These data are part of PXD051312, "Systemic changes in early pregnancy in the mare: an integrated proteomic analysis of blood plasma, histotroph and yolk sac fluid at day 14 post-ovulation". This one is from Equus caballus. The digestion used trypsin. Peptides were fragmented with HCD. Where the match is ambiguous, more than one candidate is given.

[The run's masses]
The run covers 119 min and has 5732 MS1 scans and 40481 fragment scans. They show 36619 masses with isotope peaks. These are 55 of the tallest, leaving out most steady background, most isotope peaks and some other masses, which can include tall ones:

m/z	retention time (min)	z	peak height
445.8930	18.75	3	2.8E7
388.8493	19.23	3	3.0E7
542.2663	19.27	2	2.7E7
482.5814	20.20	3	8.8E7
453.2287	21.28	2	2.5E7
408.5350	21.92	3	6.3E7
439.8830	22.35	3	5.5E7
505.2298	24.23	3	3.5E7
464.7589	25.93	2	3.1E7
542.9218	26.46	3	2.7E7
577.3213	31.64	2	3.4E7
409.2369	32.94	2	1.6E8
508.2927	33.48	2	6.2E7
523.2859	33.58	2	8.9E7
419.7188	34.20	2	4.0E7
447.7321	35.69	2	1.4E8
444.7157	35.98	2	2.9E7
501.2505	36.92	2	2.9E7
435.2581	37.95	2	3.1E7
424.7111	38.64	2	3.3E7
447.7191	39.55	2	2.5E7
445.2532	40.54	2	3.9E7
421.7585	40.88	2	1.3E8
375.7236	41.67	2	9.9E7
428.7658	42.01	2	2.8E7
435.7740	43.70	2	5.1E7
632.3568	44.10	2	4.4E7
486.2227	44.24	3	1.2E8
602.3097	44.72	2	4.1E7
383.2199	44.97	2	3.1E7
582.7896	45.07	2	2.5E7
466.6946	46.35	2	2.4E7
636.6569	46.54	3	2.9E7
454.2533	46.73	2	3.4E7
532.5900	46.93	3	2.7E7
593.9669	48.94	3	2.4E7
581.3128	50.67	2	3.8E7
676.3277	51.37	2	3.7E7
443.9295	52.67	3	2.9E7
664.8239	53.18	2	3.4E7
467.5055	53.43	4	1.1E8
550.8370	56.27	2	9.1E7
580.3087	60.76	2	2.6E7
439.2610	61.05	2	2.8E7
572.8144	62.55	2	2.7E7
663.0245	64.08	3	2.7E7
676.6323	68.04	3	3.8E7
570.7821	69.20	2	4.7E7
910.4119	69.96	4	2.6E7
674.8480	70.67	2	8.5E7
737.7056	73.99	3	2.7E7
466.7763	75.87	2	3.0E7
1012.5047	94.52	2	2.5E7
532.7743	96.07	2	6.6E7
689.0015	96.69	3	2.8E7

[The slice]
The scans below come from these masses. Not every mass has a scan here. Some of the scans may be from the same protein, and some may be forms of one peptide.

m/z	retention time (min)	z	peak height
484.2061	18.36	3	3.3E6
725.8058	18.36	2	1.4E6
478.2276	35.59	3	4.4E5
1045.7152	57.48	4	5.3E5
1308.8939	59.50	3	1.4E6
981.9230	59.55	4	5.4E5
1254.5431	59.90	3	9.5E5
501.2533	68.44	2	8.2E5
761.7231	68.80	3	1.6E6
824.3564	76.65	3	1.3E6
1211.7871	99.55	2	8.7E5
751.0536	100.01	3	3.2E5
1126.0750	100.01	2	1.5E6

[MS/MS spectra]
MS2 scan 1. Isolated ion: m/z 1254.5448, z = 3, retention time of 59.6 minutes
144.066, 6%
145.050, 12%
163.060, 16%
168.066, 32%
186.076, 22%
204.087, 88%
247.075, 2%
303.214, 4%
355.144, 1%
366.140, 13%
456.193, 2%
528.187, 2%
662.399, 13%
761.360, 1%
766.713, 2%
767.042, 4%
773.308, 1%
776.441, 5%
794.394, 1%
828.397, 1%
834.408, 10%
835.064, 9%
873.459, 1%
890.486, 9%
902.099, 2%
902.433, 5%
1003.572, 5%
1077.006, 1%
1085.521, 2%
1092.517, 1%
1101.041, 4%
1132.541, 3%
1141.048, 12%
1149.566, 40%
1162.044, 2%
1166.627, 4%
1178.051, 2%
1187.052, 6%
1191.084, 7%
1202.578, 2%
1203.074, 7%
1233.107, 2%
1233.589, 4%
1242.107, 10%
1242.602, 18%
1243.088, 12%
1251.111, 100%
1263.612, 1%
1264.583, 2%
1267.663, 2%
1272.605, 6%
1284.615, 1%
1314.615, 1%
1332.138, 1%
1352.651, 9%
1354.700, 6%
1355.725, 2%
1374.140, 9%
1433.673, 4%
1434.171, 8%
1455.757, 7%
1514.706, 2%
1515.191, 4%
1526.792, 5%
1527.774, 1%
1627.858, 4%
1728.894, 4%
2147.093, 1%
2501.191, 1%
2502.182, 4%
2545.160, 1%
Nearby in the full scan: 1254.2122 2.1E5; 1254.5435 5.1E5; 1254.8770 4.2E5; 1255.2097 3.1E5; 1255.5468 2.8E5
Interpreted peaks:
y2 +RK 303.214
y5 +PYV 662.399
y6 +N 776.441
y7 +N 890.486
y8 +L 1003.572
y9 +Y 1166.627
y10 +T 1267.663
y11 +S 1354.700
y12 +T 1455.757
y13 +A 1526.792
y14 +T 1627.858
y15 +T 1728.894
y19^2 1101.041
y20^2 +P 1149.566
y20^3 766.713
b2 +MD 247.075
y7-NH3 873.459
y19-NH3^2 1092.517
y20-NH3^2 1141.048
HexNAc fragment 144.066
HexNAc-2H2O 168.066
HexNAc-H2O 186.076
HexNAc 204.087
HexHexNAc 366.140
Hex2HexNAc 528.187
Y0^2 1272.605
Y1^2 1374.140
int. PPC[Carbamidomethyl] 355.144
int. PPC[Carbamidomethyl]T 456.193
y20^3 M+1 767.042
Shortlist:
1) MDPPC[Carbamidomethyl]TN[Glycan:HexNAc2Hex5]TTATSTYLNNPYVRK as its M+1 isotope | 90%

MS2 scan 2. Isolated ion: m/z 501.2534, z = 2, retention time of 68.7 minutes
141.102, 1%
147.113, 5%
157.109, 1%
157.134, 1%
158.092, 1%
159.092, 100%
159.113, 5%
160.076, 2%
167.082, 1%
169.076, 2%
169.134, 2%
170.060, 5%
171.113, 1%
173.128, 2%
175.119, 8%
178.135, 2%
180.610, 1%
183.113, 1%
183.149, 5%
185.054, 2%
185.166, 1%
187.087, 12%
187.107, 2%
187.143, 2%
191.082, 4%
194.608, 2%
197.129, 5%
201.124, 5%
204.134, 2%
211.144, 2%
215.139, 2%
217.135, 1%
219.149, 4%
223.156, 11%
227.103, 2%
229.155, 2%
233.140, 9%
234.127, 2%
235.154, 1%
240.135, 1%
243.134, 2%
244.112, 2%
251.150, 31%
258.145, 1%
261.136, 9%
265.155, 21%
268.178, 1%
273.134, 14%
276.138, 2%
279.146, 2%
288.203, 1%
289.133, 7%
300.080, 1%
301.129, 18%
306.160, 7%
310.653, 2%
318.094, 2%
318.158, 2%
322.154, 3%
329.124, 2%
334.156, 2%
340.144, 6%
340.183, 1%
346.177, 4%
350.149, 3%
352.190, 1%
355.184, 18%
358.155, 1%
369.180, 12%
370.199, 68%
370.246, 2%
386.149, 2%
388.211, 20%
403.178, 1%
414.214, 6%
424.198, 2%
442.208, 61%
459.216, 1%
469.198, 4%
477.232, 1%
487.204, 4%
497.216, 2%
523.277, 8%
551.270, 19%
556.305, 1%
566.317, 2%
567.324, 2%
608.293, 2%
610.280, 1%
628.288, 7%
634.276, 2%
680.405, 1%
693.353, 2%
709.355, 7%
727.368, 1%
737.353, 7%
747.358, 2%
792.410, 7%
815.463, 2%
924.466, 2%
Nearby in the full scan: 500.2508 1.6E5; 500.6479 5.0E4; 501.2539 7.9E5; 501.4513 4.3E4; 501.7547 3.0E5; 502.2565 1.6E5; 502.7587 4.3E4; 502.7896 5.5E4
Interpreted peaks:
y2 +FV 265.155
b2 +HL 251.150
b3 +H 388.211
b4 +Y 551.270
b4^2 276.138
b5 +W 737.353
b5^2 369.180
b2-H2O 233.140
b3-H2O 370.199
a2 223.156
a4 523.277
a5 709.355
int. HY-CO 273.134
int. HY 301.129
int. WF-CO 306.160
int. YW-CO 322.154
int. WF 334.156
int. YW 350.149
int. LHY 414.214
int. YWF 497.216
int. HYWF 634.276
imm. W 159.092
Shortlist:
1) HLHYWFV | 50%

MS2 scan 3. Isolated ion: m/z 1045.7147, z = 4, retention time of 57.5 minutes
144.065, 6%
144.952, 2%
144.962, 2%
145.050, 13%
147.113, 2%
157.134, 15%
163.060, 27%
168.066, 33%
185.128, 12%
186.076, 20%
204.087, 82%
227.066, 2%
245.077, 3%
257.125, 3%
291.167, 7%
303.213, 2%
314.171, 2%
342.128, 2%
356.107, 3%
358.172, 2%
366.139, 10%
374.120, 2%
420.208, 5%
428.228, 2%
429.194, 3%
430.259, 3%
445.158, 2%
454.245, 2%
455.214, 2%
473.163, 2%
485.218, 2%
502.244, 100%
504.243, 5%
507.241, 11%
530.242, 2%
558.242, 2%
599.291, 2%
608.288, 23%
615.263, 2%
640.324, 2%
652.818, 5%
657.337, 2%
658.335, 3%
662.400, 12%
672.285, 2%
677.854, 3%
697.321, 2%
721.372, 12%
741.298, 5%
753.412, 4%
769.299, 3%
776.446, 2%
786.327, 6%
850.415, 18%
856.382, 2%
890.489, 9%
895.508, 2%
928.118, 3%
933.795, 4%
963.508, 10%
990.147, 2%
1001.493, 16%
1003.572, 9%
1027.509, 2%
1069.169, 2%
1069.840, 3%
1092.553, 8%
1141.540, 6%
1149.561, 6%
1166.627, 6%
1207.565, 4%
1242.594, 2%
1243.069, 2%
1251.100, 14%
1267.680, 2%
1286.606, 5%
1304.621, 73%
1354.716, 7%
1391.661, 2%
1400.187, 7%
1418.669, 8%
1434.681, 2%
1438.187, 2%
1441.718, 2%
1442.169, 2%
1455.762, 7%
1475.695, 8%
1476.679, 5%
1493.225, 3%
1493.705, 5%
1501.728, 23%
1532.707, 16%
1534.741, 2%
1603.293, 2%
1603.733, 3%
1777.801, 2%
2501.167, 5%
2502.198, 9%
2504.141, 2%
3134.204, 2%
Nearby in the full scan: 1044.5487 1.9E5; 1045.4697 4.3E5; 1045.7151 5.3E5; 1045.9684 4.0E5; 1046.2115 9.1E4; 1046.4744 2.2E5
Interpreted peaks:
y1 +K 147.113
y2 +R 303.213
y5 +PYV 662.400
y6 +N 776.446
y7 +N 890.489
y8 +L 1003.572
y9 +Y 1166.627
y10 +T 1267.680
y11 +S 1354.716
y11^2 677.854
y12 +T 1455.762
y20^2 1149.561
b4 502.244
b5 +P 599.291
b7 +PC[Carbamidomethyl] 856.382
b14 1532.707
b4-NH3 485.218
HexNAc fragment 144.065
HexNAc-2H2O 168.066
HexNAc-H2O 186.076
HexNAc 204.087
HexHexNAc 366.139
Y0^3 933.795
Y1^3 1001.493
Y2^3 1069.169
Y0^2 1400.187
Y1^2 1501.728
Shortlist:
1) VRMDPPC[Carbamidomethyl]TN[Glycan:HexNAc2Hex6]TTATSTYLNNPYVRK as its M+2 isotope | 90%

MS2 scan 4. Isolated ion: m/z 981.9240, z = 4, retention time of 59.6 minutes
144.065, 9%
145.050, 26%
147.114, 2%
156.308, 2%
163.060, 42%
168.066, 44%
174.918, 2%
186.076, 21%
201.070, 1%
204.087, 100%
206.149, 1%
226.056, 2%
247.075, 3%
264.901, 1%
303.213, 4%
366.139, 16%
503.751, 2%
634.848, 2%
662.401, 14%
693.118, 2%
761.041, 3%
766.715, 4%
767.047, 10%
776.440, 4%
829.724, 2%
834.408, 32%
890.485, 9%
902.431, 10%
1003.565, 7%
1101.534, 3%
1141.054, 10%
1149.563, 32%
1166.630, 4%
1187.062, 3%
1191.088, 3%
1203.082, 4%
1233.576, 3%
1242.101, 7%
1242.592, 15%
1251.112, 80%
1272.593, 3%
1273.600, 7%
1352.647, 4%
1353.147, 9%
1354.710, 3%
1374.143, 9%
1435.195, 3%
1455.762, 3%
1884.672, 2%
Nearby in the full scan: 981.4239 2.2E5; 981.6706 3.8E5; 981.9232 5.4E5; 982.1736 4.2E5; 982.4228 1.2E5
Interpreted peaks:
y1 +K 147.114
y2 +R 303.213
y5 +PYV 662.401
y6 +N 776.440
y7 +N 890.485
y8 +L 1003.565
y9 +Y 1166.630
y11 +ST 1354.710
y12 +T 1455.762
y20^2 1149.563
y20^3 766.715
b2 +MD 247.075
y20-NH3^2 1141.054
HexNAc fragment 144.065
HexNAc-2H2O 168.066
HexNAc-H2O 186.076
HexNAc 204.087
HexHexNAc 366.139
Y0^2 1272.593
Y1^2 1374.143
y20^3 M+1 767.047
Shortlist:
1) MDPPC[Carbamidomethyl]TN[Glycan:HexNAc2Hex6]TTATSTYLNNPYVRK as its M+2 isotope | 90%

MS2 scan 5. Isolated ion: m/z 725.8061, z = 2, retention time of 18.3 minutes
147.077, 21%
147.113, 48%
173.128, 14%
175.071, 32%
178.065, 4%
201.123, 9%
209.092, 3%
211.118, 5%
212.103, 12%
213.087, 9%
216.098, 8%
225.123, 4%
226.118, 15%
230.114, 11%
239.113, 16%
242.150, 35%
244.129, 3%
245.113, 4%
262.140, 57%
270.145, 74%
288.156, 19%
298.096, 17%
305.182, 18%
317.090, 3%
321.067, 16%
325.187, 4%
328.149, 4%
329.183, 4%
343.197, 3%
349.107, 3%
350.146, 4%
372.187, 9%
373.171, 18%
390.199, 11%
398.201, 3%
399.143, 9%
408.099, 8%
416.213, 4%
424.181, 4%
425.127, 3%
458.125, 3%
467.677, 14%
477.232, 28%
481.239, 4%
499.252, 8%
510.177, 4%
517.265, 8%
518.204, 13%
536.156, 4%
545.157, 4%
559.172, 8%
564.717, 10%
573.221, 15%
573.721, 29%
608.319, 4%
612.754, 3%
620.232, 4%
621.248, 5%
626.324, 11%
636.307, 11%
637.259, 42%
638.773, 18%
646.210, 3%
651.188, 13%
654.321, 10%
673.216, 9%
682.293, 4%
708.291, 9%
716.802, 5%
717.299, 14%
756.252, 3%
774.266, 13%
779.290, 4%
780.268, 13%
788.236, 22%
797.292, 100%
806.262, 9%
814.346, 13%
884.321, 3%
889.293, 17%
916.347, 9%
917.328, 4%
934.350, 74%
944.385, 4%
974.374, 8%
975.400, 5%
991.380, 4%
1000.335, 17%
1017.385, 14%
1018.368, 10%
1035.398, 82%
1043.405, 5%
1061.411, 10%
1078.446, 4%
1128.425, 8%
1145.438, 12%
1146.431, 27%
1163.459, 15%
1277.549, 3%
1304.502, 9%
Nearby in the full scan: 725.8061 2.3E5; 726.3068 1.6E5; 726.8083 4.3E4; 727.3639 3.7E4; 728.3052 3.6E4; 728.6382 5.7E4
Interpreted peaks:
y1 +K 147.113
y2 +D 262.140
y3 +Q 390.199
y4 +S 477.232
y5 +C[Carbamidomethyl] 637.259
y6 +C[Carbamidomethyl] 797.292
y6^2 399.143
y7 +H 934.350
y7^2 467.677
y8 +T 1035.398
y8^2 518.204
y9 +Q 1163.459
y10^2 +L 638.773
y11^2 +S 682.293
b2 +SS 175.071
b3 +L 288.156
b4 +Q 416.213
b5 +T 517.265
b6 +H 654.321
b7 +C[Carbamidomethyl] 814.346
b8 +C[Carbamidomethyl] 974.374
b9 +S 1061.411
b11 +QD 1304.502
y2-H2O 244.129
y2-NH3 245.113
y3-H2O 372.187
y3-NH3 373.171
y5-NH3 620.232
y6-H2O 779.290
y6-NH3 780.268
y7-H2O 916.347
y7-NH3 917.328
y8-H2O 1017.385
y8-NH3 1018.368
y9-H2O 1145.438
y9-NH3 1146.431
y9-H2O^2 573.221
y9-NH3^2 573.721
b3-H2O 270.145
b4-H2O 398.201
b5-H2O 499.252
b6-H2O 636.307
b9-H2O 1043.405
a2 147.077
a6 626.324
p-H2O^2 716.802
p-NH3^2 717.299
int. SL-CO 173.128
int. SL 201.123
int. TH-CO 211.118
int. QT-H2O 212.103
int. SQ 216.098
int. QT 230.114
int. TH 239.113
int. LQ 242.150
int. HC[Carbamidomethyl] 298.096
int. C[Carbamidomethyl]C[Carbamidomethyl] 321.067
int. LQT-H2O 325.187
int. SLQ 329.183
int. LQT 343.197
int. C[Carbamidomethyl]C[Carbamidomethyl]S 408.099
int. HC[Carbamidomethyl]C[Carbamidomethyl] 458.125
int. C[Carbamidomethyl]C[Carbamidomethyl]SQ 536.156
int. HC[Carbamidomethyl]C[Carbamidomethyl]S 545.157
int. THC[Carbamidomethyl]C[Carbamidomethyl] 559.172
Shortlist:
1) SSLQTHC[Carbamidomethyl]C[Carbamidomethyl]SQDK | 99%

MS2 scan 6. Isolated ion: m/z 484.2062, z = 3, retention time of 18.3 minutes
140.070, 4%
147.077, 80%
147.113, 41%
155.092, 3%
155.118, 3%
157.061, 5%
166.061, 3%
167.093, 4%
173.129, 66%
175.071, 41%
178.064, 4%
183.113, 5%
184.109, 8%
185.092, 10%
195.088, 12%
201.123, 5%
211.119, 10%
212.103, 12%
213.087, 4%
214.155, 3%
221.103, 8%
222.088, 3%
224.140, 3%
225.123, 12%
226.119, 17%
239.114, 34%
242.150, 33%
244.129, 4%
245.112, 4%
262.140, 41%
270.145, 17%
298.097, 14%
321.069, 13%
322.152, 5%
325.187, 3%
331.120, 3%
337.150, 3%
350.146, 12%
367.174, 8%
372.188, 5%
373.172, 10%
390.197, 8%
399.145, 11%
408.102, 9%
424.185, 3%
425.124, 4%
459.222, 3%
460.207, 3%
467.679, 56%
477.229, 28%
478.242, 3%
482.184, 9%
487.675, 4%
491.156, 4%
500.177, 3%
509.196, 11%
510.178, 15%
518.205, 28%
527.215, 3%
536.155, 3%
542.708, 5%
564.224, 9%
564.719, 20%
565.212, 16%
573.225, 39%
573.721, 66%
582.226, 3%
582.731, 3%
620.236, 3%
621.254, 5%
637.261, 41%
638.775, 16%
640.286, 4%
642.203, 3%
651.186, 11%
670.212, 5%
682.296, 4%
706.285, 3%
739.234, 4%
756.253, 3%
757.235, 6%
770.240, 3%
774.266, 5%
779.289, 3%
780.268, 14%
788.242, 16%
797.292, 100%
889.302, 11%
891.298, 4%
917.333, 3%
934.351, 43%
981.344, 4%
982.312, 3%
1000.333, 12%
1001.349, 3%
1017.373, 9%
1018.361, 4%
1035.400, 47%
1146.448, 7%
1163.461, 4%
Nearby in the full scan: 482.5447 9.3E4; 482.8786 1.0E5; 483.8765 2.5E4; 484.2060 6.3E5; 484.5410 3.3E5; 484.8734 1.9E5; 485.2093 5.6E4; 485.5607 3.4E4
The same neutral mass as scan 5, in a different charge state and at about the same time. The peaks in common include scan 5's y6^2, y7, y7^2, y8, y8^2, y9, y10^2 and y11^2.
Interpreted peaks:
y1 +K 147.113
y2 +D 262.140
y3 +Q 390.197
y4 +S 477.229
y5 +C[Carbamidomethyl] 637.261
y6 +C[Carbamidomethyl] 797.292
y6^2 399.145
y7 +H 934.351
y7^2 467.679
y8 +T 1035.400
y8^2 518.205
y9 +Q 1163.461
y10^2 +L 638.775
y11^2 +S 682.296
b2 +SS 175.071
y2-H2O 244.129
y2-NH3 245.112
y3-H2O 372.188
y3-NH3 373.172
y4-H2O 459.222
y4-NH3 460.207
y5-NH3 620.236
y6-NH3 780.268
y7-NH3 917.333
y8-H2O^2 509.196
y9-H2O^2 573.225
y9-NH3^2 573.721
b2-H2O 157.061
b3-H2O 270.145
a2 147.077
int. SL-CO 173.129
int. SL-H2O 183.113
int. SL 201.123
int. TH-CO 211.119
int. LQ-CO 214.155
int. TH-H2O 221.103
int. TH 239.114
int. LQ 242.150
int. HC[Carbamidomethyl] 298.097
int. C[Carbamidomethyl]C[Carbamidomethyl] 321.069
int. QTH 367.174
int. C[Carbamidomethyl]C[Carbamidomethyl]S 408.102
int. C[Carbamidomethyl]SQD 491.156
Shortlist:
1) SSLQTHC[Carbamidomethyl]C[Carbamidomethyl]SQDK | 99%

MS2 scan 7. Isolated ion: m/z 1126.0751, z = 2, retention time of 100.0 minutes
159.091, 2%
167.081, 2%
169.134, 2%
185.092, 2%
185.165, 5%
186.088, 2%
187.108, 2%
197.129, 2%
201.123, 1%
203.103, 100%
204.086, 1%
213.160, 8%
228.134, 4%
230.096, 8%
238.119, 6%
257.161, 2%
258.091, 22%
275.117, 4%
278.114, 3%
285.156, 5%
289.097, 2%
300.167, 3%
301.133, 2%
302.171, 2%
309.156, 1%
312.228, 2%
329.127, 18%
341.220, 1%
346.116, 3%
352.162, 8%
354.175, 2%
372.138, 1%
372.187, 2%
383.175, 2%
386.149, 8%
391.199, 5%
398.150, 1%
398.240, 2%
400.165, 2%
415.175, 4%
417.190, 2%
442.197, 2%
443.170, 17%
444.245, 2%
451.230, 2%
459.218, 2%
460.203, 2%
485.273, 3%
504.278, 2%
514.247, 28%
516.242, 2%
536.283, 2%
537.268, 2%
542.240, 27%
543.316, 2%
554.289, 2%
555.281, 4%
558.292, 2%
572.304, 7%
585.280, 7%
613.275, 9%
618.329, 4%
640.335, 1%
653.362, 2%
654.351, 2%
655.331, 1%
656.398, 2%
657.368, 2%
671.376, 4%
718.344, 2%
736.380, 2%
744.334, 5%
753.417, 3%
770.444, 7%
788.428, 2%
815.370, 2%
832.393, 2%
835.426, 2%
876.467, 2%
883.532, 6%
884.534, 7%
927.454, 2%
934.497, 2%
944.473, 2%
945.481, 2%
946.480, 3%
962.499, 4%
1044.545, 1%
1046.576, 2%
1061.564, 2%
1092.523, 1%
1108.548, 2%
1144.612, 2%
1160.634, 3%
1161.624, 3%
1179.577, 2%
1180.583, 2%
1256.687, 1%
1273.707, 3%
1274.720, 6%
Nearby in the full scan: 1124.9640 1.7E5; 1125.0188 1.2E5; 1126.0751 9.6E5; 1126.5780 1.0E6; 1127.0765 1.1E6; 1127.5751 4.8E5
Interpreted peaks:
y2 +PS 203.103
y3 +V 302.171
y8 744.334
y9 +A 815.370
b2 +IV 213.160
b3 +V 312.228
b6 +SSG 543.316
b7 +L 656.398
b8 +N 770.444
b9 +I 883.532
b10 +Y 1046.576
b11 +N 1160.634
b12 +L 1273.707
y2-H2O 185.092
b8-NH3 753.417
b12-NH3 1256.687
a2 185.165
int. AGG 186.088
int. GLN 285.156
int. C[Carbamidomethyl]AG 289.097
int. APC[Carbamidomethyl] 329.127
int. LNI 341.220
int. C[Carbamidomethyl]AGG 346.116
int. SGLN 372.187
int. PC[Carbamidomethyl]AG 386.149
int. NIY 391.199
int. GLNI 398.240
int. APC[Carbamidomethyl]A 400.165
int. PC[Carbamidomethyl]AGG 443.170
int. LNIY 504.278
int. PC[Carbamidomethyl]AGGV 542.240
b9 M+1 884.534
Shortlist:
1) IVVSSGLNIYNLYAPC[Carbamidomethyl]AGGVPS | 99%

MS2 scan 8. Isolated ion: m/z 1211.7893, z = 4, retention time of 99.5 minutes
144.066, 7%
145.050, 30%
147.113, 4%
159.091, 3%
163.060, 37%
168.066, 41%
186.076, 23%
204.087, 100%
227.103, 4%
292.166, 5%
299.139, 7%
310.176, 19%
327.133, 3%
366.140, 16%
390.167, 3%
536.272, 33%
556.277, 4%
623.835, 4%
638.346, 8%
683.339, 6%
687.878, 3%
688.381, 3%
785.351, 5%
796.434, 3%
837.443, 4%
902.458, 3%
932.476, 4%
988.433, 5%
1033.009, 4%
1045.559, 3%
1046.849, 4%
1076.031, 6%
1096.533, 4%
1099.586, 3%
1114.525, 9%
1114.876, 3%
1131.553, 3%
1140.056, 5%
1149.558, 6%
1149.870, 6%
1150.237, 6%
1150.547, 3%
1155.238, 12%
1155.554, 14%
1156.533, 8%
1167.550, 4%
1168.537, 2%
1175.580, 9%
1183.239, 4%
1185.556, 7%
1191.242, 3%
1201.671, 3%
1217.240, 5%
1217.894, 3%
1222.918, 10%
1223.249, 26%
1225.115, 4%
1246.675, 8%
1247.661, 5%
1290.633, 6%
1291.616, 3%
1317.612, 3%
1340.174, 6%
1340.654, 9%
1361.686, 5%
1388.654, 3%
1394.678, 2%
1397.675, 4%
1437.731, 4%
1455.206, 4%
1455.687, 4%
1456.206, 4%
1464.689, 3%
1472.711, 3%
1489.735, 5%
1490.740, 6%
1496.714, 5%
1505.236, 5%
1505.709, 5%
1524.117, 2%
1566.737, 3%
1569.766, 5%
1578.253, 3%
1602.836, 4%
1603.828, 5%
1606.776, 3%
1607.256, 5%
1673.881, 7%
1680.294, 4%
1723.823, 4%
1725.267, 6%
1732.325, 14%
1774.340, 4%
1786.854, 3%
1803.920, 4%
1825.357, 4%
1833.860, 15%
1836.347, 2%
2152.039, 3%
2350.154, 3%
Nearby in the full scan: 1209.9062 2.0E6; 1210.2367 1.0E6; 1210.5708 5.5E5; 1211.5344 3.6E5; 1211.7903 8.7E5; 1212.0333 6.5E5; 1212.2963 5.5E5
Interpreted peaks:
y1 +K 147.113
y2 +Y 310.176
y4 +PE 536.272
y5 +F 683.339
y6 +L 796.434
y8 +FR 1099.586
y9 +F 1246.675
y9^2 623.835
y10 +D 1361.686
y11 +Q 1489.735
y12 +L 1602.836
y13 +A 1673.881
y13^2 837.443
y17^2 1076.031
y18^2 +Q 1140.056
y19 +A 2350.154
y19^2 1175.580
y20^2 +V 1225.115
y22^2 +TE 1340.174
y23^2 +D 1397.675
y25^2 +TN 1505.236
b2 +YY 327.133
b4 +KT 556.277
b6 +ND 785.351
b9 +TEV 1114.525
b10 +A 1185.556
b24^2 1464.689
y2-H2O 292.166
y11-NH3 1472.711
y18-NH3^2 1131.553
y23-H2O^2 1388.654
y25-NH3^2 1496.714
b10-H2O 1167.550
b10-NH3 1168.537
b24-H2O^2 1455.687
b24-NH3^2 1456.206
a2 299.139
HexNAc fragment 144.066
HexNAc-2H2O 168.066
HexNAc-H2O 186.076
HexNAc 204.087
HexHexNAc 366.140
Y0^3 1155.238
Y1^3 1222.918
Y0^2 1732.325
Y1^2 1833.860
int. PE 227.103
int. PEY 390.167
Y1^3 M+1 1223.249
y11 M+1 1490.740
y12 M+1 1603.828
Shortlist:
1) YYKTN[Glycan:HexNAc2Hex6]DTEVAQSNFEALQDFFRLFPEYK as its M+2 isotope | 90%

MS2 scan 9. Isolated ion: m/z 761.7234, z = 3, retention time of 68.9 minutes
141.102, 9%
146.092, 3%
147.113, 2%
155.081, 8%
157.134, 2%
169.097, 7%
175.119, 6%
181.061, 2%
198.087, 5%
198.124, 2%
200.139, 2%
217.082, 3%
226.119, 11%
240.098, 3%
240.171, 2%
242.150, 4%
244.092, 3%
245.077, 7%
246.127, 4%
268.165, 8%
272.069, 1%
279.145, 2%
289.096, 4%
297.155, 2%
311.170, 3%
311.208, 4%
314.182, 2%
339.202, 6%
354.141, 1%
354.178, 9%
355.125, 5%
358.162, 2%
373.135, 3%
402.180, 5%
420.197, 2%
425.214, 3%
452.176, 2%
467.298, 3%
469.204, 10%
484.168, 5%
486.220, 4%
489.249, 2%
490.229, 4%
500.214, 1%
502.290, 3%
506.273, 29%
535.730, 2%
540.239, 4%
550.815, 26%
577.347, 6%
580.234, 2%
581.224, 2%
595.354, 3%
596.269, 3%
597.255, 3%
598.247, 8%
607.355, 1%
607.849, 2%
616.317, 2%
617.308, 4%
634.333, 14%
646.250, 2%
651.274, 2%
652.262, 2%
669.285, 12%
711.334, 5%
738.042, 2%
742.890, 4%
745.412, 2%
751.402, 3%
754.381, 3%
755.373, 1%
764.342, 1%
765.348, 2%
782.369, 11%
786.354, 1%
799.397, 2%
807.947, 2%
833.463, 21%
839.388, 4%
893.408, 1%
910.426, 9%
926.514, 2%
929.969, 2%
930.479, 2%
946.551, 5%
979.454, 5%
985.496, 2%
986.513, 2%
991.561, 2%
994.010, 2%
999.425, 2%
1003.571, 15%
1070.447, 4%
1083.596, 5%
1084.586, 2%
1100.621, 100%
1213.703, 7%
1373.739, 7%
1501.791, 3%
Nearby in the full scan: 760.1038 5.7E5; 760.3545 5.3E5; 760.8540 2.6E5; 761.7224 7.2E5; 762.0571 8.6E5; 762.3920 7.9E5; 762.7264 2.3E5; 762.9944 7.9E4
Interpreted peaks:
y1 +R 175.119
y4 +PSF 506.273
y5 +Q 634.333
y7 +AK 833.463
y8 +L 946.551
y9 +G 1003.571
y9^2 502.290
y10 +P 1100.621
y10^2 550.815
y11 +L 1213.703
y11^2 607.355
y12 +C[Carbamidomethyl] 1373.739
y13 +Q 1501.791
y13^2 751.402
y14^2 +I 807.947
y16^2 +DE 929.969
y17^2 +Q 994.010
y19^3 +PQ 738.042
b2 +AP 169.097
b3 +Q 297.155
b4 +Q 425.214
b5 +D 540.239
b6 +E 669.285
b7 +I 782.369
b8 +Q 910.426
b9 +C[Carbamidomethyl] 1070.447
y4-NH3 489.249
y5-H2O 616.317
y5-NH3 617.308
y10-NH3 1083.596
y13-NH3^2 742.890
y17-NH3^2 985.496
b3-H2O 279.145
b6-H2O 651.274
b6-NH3 652.262
b7-NH3 765.348
b8-NH3 893.408
a2 141.102
int. PG 155.081
int. PQ-CO 198.124
int. AK 200.139
int. DE-CO 217.082
int. PQ 226.119
int. IQ 242.150
int. QD 244.092
int. DE 245.077
int. LPG 268.165
int. QC[Carbamidomethyl] 289.096
int. PGLA 339.202
int. PQQ 354.178
int. QDE-H2O 355.125
int. DEI 358.162
int. QDE 373.135
int. IQC[Carbamidomethyl] 402.180
int. PGLAK 467.298
int. PQQD 469.204
int. QDEI 486.220
int. PGLAKQ 595.354
int. PQQDE 598.247
int. PQQDEI 711.334
y16^2 M+1 930.479
Shortlist:
1) APQQDEIQC[Carbamidomethyl]LPGLAKQPSFR | 99%

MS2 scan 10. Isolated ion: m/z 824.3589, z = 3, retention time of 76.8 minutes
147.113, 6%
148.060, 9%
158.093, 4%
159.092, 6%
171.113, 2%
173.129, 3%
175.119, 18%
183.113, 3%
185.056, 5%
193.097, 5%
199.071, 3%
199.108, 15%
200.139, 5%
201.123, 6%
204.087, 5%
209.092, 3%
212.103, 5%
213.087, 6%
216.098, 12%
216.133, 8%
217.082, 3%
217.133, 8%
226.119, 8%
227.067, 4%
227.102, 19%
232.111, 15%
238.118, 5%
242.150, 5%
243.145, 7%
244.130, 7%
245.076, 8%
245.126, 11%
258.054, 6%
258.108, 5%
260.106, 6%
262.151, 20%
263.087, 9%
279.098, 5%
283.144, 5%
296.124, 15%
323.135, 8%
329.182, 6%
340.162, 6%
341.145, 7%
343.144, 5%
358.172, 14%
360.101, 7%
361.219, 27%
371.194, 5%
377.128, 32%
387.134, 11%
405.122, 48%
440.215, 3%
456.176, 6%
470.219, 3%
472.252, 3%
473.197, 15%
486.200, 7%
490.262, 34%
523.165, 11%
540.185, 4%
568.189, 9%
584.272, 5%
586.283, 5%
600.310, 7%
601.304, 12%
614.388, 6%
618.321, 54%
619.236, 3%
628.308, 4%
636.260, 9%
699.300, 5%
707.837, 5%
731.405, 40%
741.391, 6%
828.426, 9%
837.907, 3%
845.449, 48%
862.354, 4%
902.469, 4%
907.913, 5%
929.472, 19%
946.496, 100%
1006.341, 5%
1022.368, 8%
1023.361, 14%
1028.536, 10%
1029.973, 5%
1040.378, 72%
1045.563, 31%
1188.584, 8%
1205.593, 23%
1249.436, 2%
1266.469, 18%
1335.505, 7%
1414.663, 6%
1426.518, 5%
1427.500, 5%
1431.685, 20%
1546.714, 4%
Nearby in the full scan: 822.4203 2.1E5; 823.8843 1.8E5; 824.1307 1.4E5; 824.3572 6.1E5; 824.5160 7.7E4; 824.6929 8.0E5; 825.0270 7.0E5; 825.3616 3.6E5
Interpreted peaks:
y1 +R 175.119
y2 +S 262.151
y3 +V 361.219
y4 +E 490.262
y5 +Q 618.321
y6 +L 731.405
y7 +N 845.449
y8 +T 946.496
y9 +V 1045.563
y10 +C[Carbamidomethyl] 1205.593
y12 +PE 1431.685
y13 +D 1546.714
y14^2 +K 837.907
b2 +C[Carbamidomethyl]N[Ammonia-loss] 258.054
b3 +F 405.122
b4 +Y 568.189
b8 1040.378
b10 +PE 1266.469
y1-NH3 158.093
y2-NH3 245.126
y4-H2O 472.252
y5-H2O 600.310
y7-NH3 828.426
y8-NH3 929.472
y9-NH3 1028.536
y12-NH3 1414.663
y12-NH3^2 707.837
b8-H2O 1022.368
b8-NH3 1023.361
b10-NH3 1249.436
a3 377.128
int. VT-CO 173.129
int. VT-H2O 183.113
int. PE-CO 199.108
int. VT 201.123
int. PE-H2O 209.092
int. DP 213.087
int. TN 216.098
int. KD-CO 216.133
int. PE 227.102
int. C[Carbamidomethyl]V-CO 232.111
int. LQ 242.150
int. NK 243.145
int. KD 244.130
int. QE 258.108
int. C[Carbamidomethyl]V 260.106
int. YD 279.098
int. TNL 329.182
int. DNK 358.172
int. LQE 371.194
int. PEC[Carbamidomethyl] 387.134
int. DNKD 473.197
int. PEC[Carbamidomethyl]V 486.200
Shortlist:
1) C[Carbamidomethyl]N[Ammonia-loss]FYDNKDPEC[Carbamidomethyl]VTNLQEVSR | 70%

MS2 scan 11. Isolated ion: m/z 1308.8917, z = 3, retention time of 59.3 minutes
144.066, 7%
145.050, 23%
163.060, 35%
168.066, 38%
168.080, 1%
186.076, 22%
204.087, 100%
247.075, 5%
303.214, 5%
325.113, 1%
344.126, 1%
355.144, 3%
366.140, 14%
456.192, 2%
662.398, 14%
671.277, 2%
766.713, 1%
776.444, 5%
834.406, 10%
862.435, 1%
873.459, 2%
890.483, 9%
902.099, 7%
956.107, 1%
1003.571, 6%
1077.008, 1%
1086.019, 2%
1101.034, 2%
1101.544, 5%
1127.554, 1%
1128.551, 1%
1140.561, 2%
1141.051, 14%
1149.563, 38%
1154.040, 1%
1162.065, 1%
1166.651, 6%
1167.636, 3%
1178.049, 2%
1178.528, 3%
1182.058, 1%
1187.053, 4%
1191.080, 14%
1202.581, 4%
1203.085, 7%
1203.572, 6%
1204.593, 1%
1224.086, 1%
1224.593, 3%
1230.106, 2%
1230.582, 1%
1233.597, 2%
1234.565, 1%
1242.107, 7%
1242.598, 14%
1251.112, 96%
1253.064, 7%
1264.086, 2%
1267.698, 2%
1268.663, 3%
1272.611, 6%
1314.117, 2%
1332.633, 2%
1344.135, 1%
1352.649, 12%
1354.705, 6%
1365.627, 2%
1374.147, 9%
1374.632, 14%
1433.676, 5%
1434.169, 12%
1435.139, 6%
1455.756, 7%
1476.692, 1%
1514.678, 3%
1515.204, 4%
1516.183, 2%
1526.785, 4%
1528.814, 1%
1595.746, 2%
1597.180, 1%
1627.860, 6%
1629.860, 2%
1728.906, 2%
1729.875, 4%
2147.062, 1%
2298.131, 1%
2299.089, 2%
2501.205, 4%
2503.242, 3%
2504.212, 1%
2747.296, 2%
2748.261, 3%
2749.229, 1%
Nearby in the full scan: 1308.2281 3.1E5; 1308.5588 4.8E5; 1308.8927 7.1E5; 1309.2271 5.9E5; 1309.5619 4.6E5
Interpreted peaks:
y2 +RK 303.214
y5 +PYV 662.398
y6 +N 776.444
y7 +N 890.483
y8 +L 1003.571
y9 +Y 1166.651
y10 +T 1267.698
y11 +S 1354.705
y12 +T 1455.756
y13 +A 1526.785
y14 +T 1627.860
y15 +T 1728.906
y19^2 1101.034
y20 +P 2298.131
y20^2 1149.563
y20^3 766.713
b2 +MD 247.075
b3 +P 344.126
y7-NH3 873.459
y20-H2O^2 1140.561
y20-NH3^2 1141.051
HexNAc fragment 144.066
HexNAc-2H2O 168.066
HexNAc-H2O 186.076
HexNAc 204.087
HexHexNAc 366.140
Y0^2 1272.611
Y1^2 1374.147
Y1 2747.296
int. PPC[Carbamidomethyl] 355.144
int. PPC[Carbamidomethyl]T 456.192
int. PPC[Carbamidomethyl]TNT 671.277
y19^2 M+1 1101.544
Shortlist:
1) MDPPC[Carbamidomethyl]TN[Glycan:HexNAc2Hex6]TTATSTYLNNPYVRK as its M+2 isotope | 90%

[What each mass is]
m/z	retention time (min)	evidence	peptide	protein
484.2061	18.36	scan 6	SSLQTHC[Carbamidomethyl]C[Carbamidomethyl]SQDK	CTSA
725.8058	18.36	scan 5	SSLQTHC[Carbamidomethyl]C[Carbamidomethyl]SQDK	CTSA
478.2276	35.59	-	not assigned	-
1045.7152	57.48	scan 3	VRMDPPC[Carbamidomethyl]TN[Glycan:HexNAc2Hex6]TTATSTYLNNPYVRK as its M+2 isotope	CTSA
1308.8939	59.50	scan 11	MDPPC[Carbamidomethyl]TN[Glycan:HexNAc2Hex6]TTATSTYLNNPYVRK as its M+2 isotope	CTSA
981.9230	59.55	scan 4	MDPPC[Carbamidomethyl]TN[Glycan:HexNAc2Hex6]TTATSTYLNNPYVRK as its M+2 isotope	CTSA
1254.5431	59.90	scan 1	MDPPC[Carbamidomethyl]TN[Glycan:HexNAc2Hex5]TTATSTYLNNPYVRK as its M+1 isotope	CTSA
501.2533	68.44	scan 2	HLHYWFV (only a guess)	CTSA, if the peptide is right
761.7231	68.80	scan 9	APQQDEIQC[Carbamidomethyl]LPGLAKQPSFR	CTSA
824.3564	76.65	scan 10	C[Carbamidomethyl]N[Ammonia-loss]FYDNKDPEC[Carbamidomethyl]VTNLQEVSR (uncertain)	CTSA, if the peptide is right
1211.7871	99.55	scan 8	YYKTN[Glycan:HexNAc2Hex6]DTEVAQSNFEALQDFFRLFPEYK as its M+2 isotope	CTSA
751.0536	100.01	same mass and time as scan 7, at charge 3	IVVSSGLNIYNLYAPC[Carbamidomethyl]AGGVPS	CTSA
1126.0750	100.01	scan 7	IVVSSGLNIYNLYAPC[Carbamidomethyl]AGGVPS	CTSA

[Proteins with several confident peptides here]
- Scans 1, 3, 4, 5, 6, 7, 8, 9 and 11: 6 peptides of Carboxypeptidase (CTSA, F6QJ78). These scans cover residues 84-103, 196-223, 289-300, 321-342 and 380-403 of its 536 residues. Scans 2 and 10 may belong here too.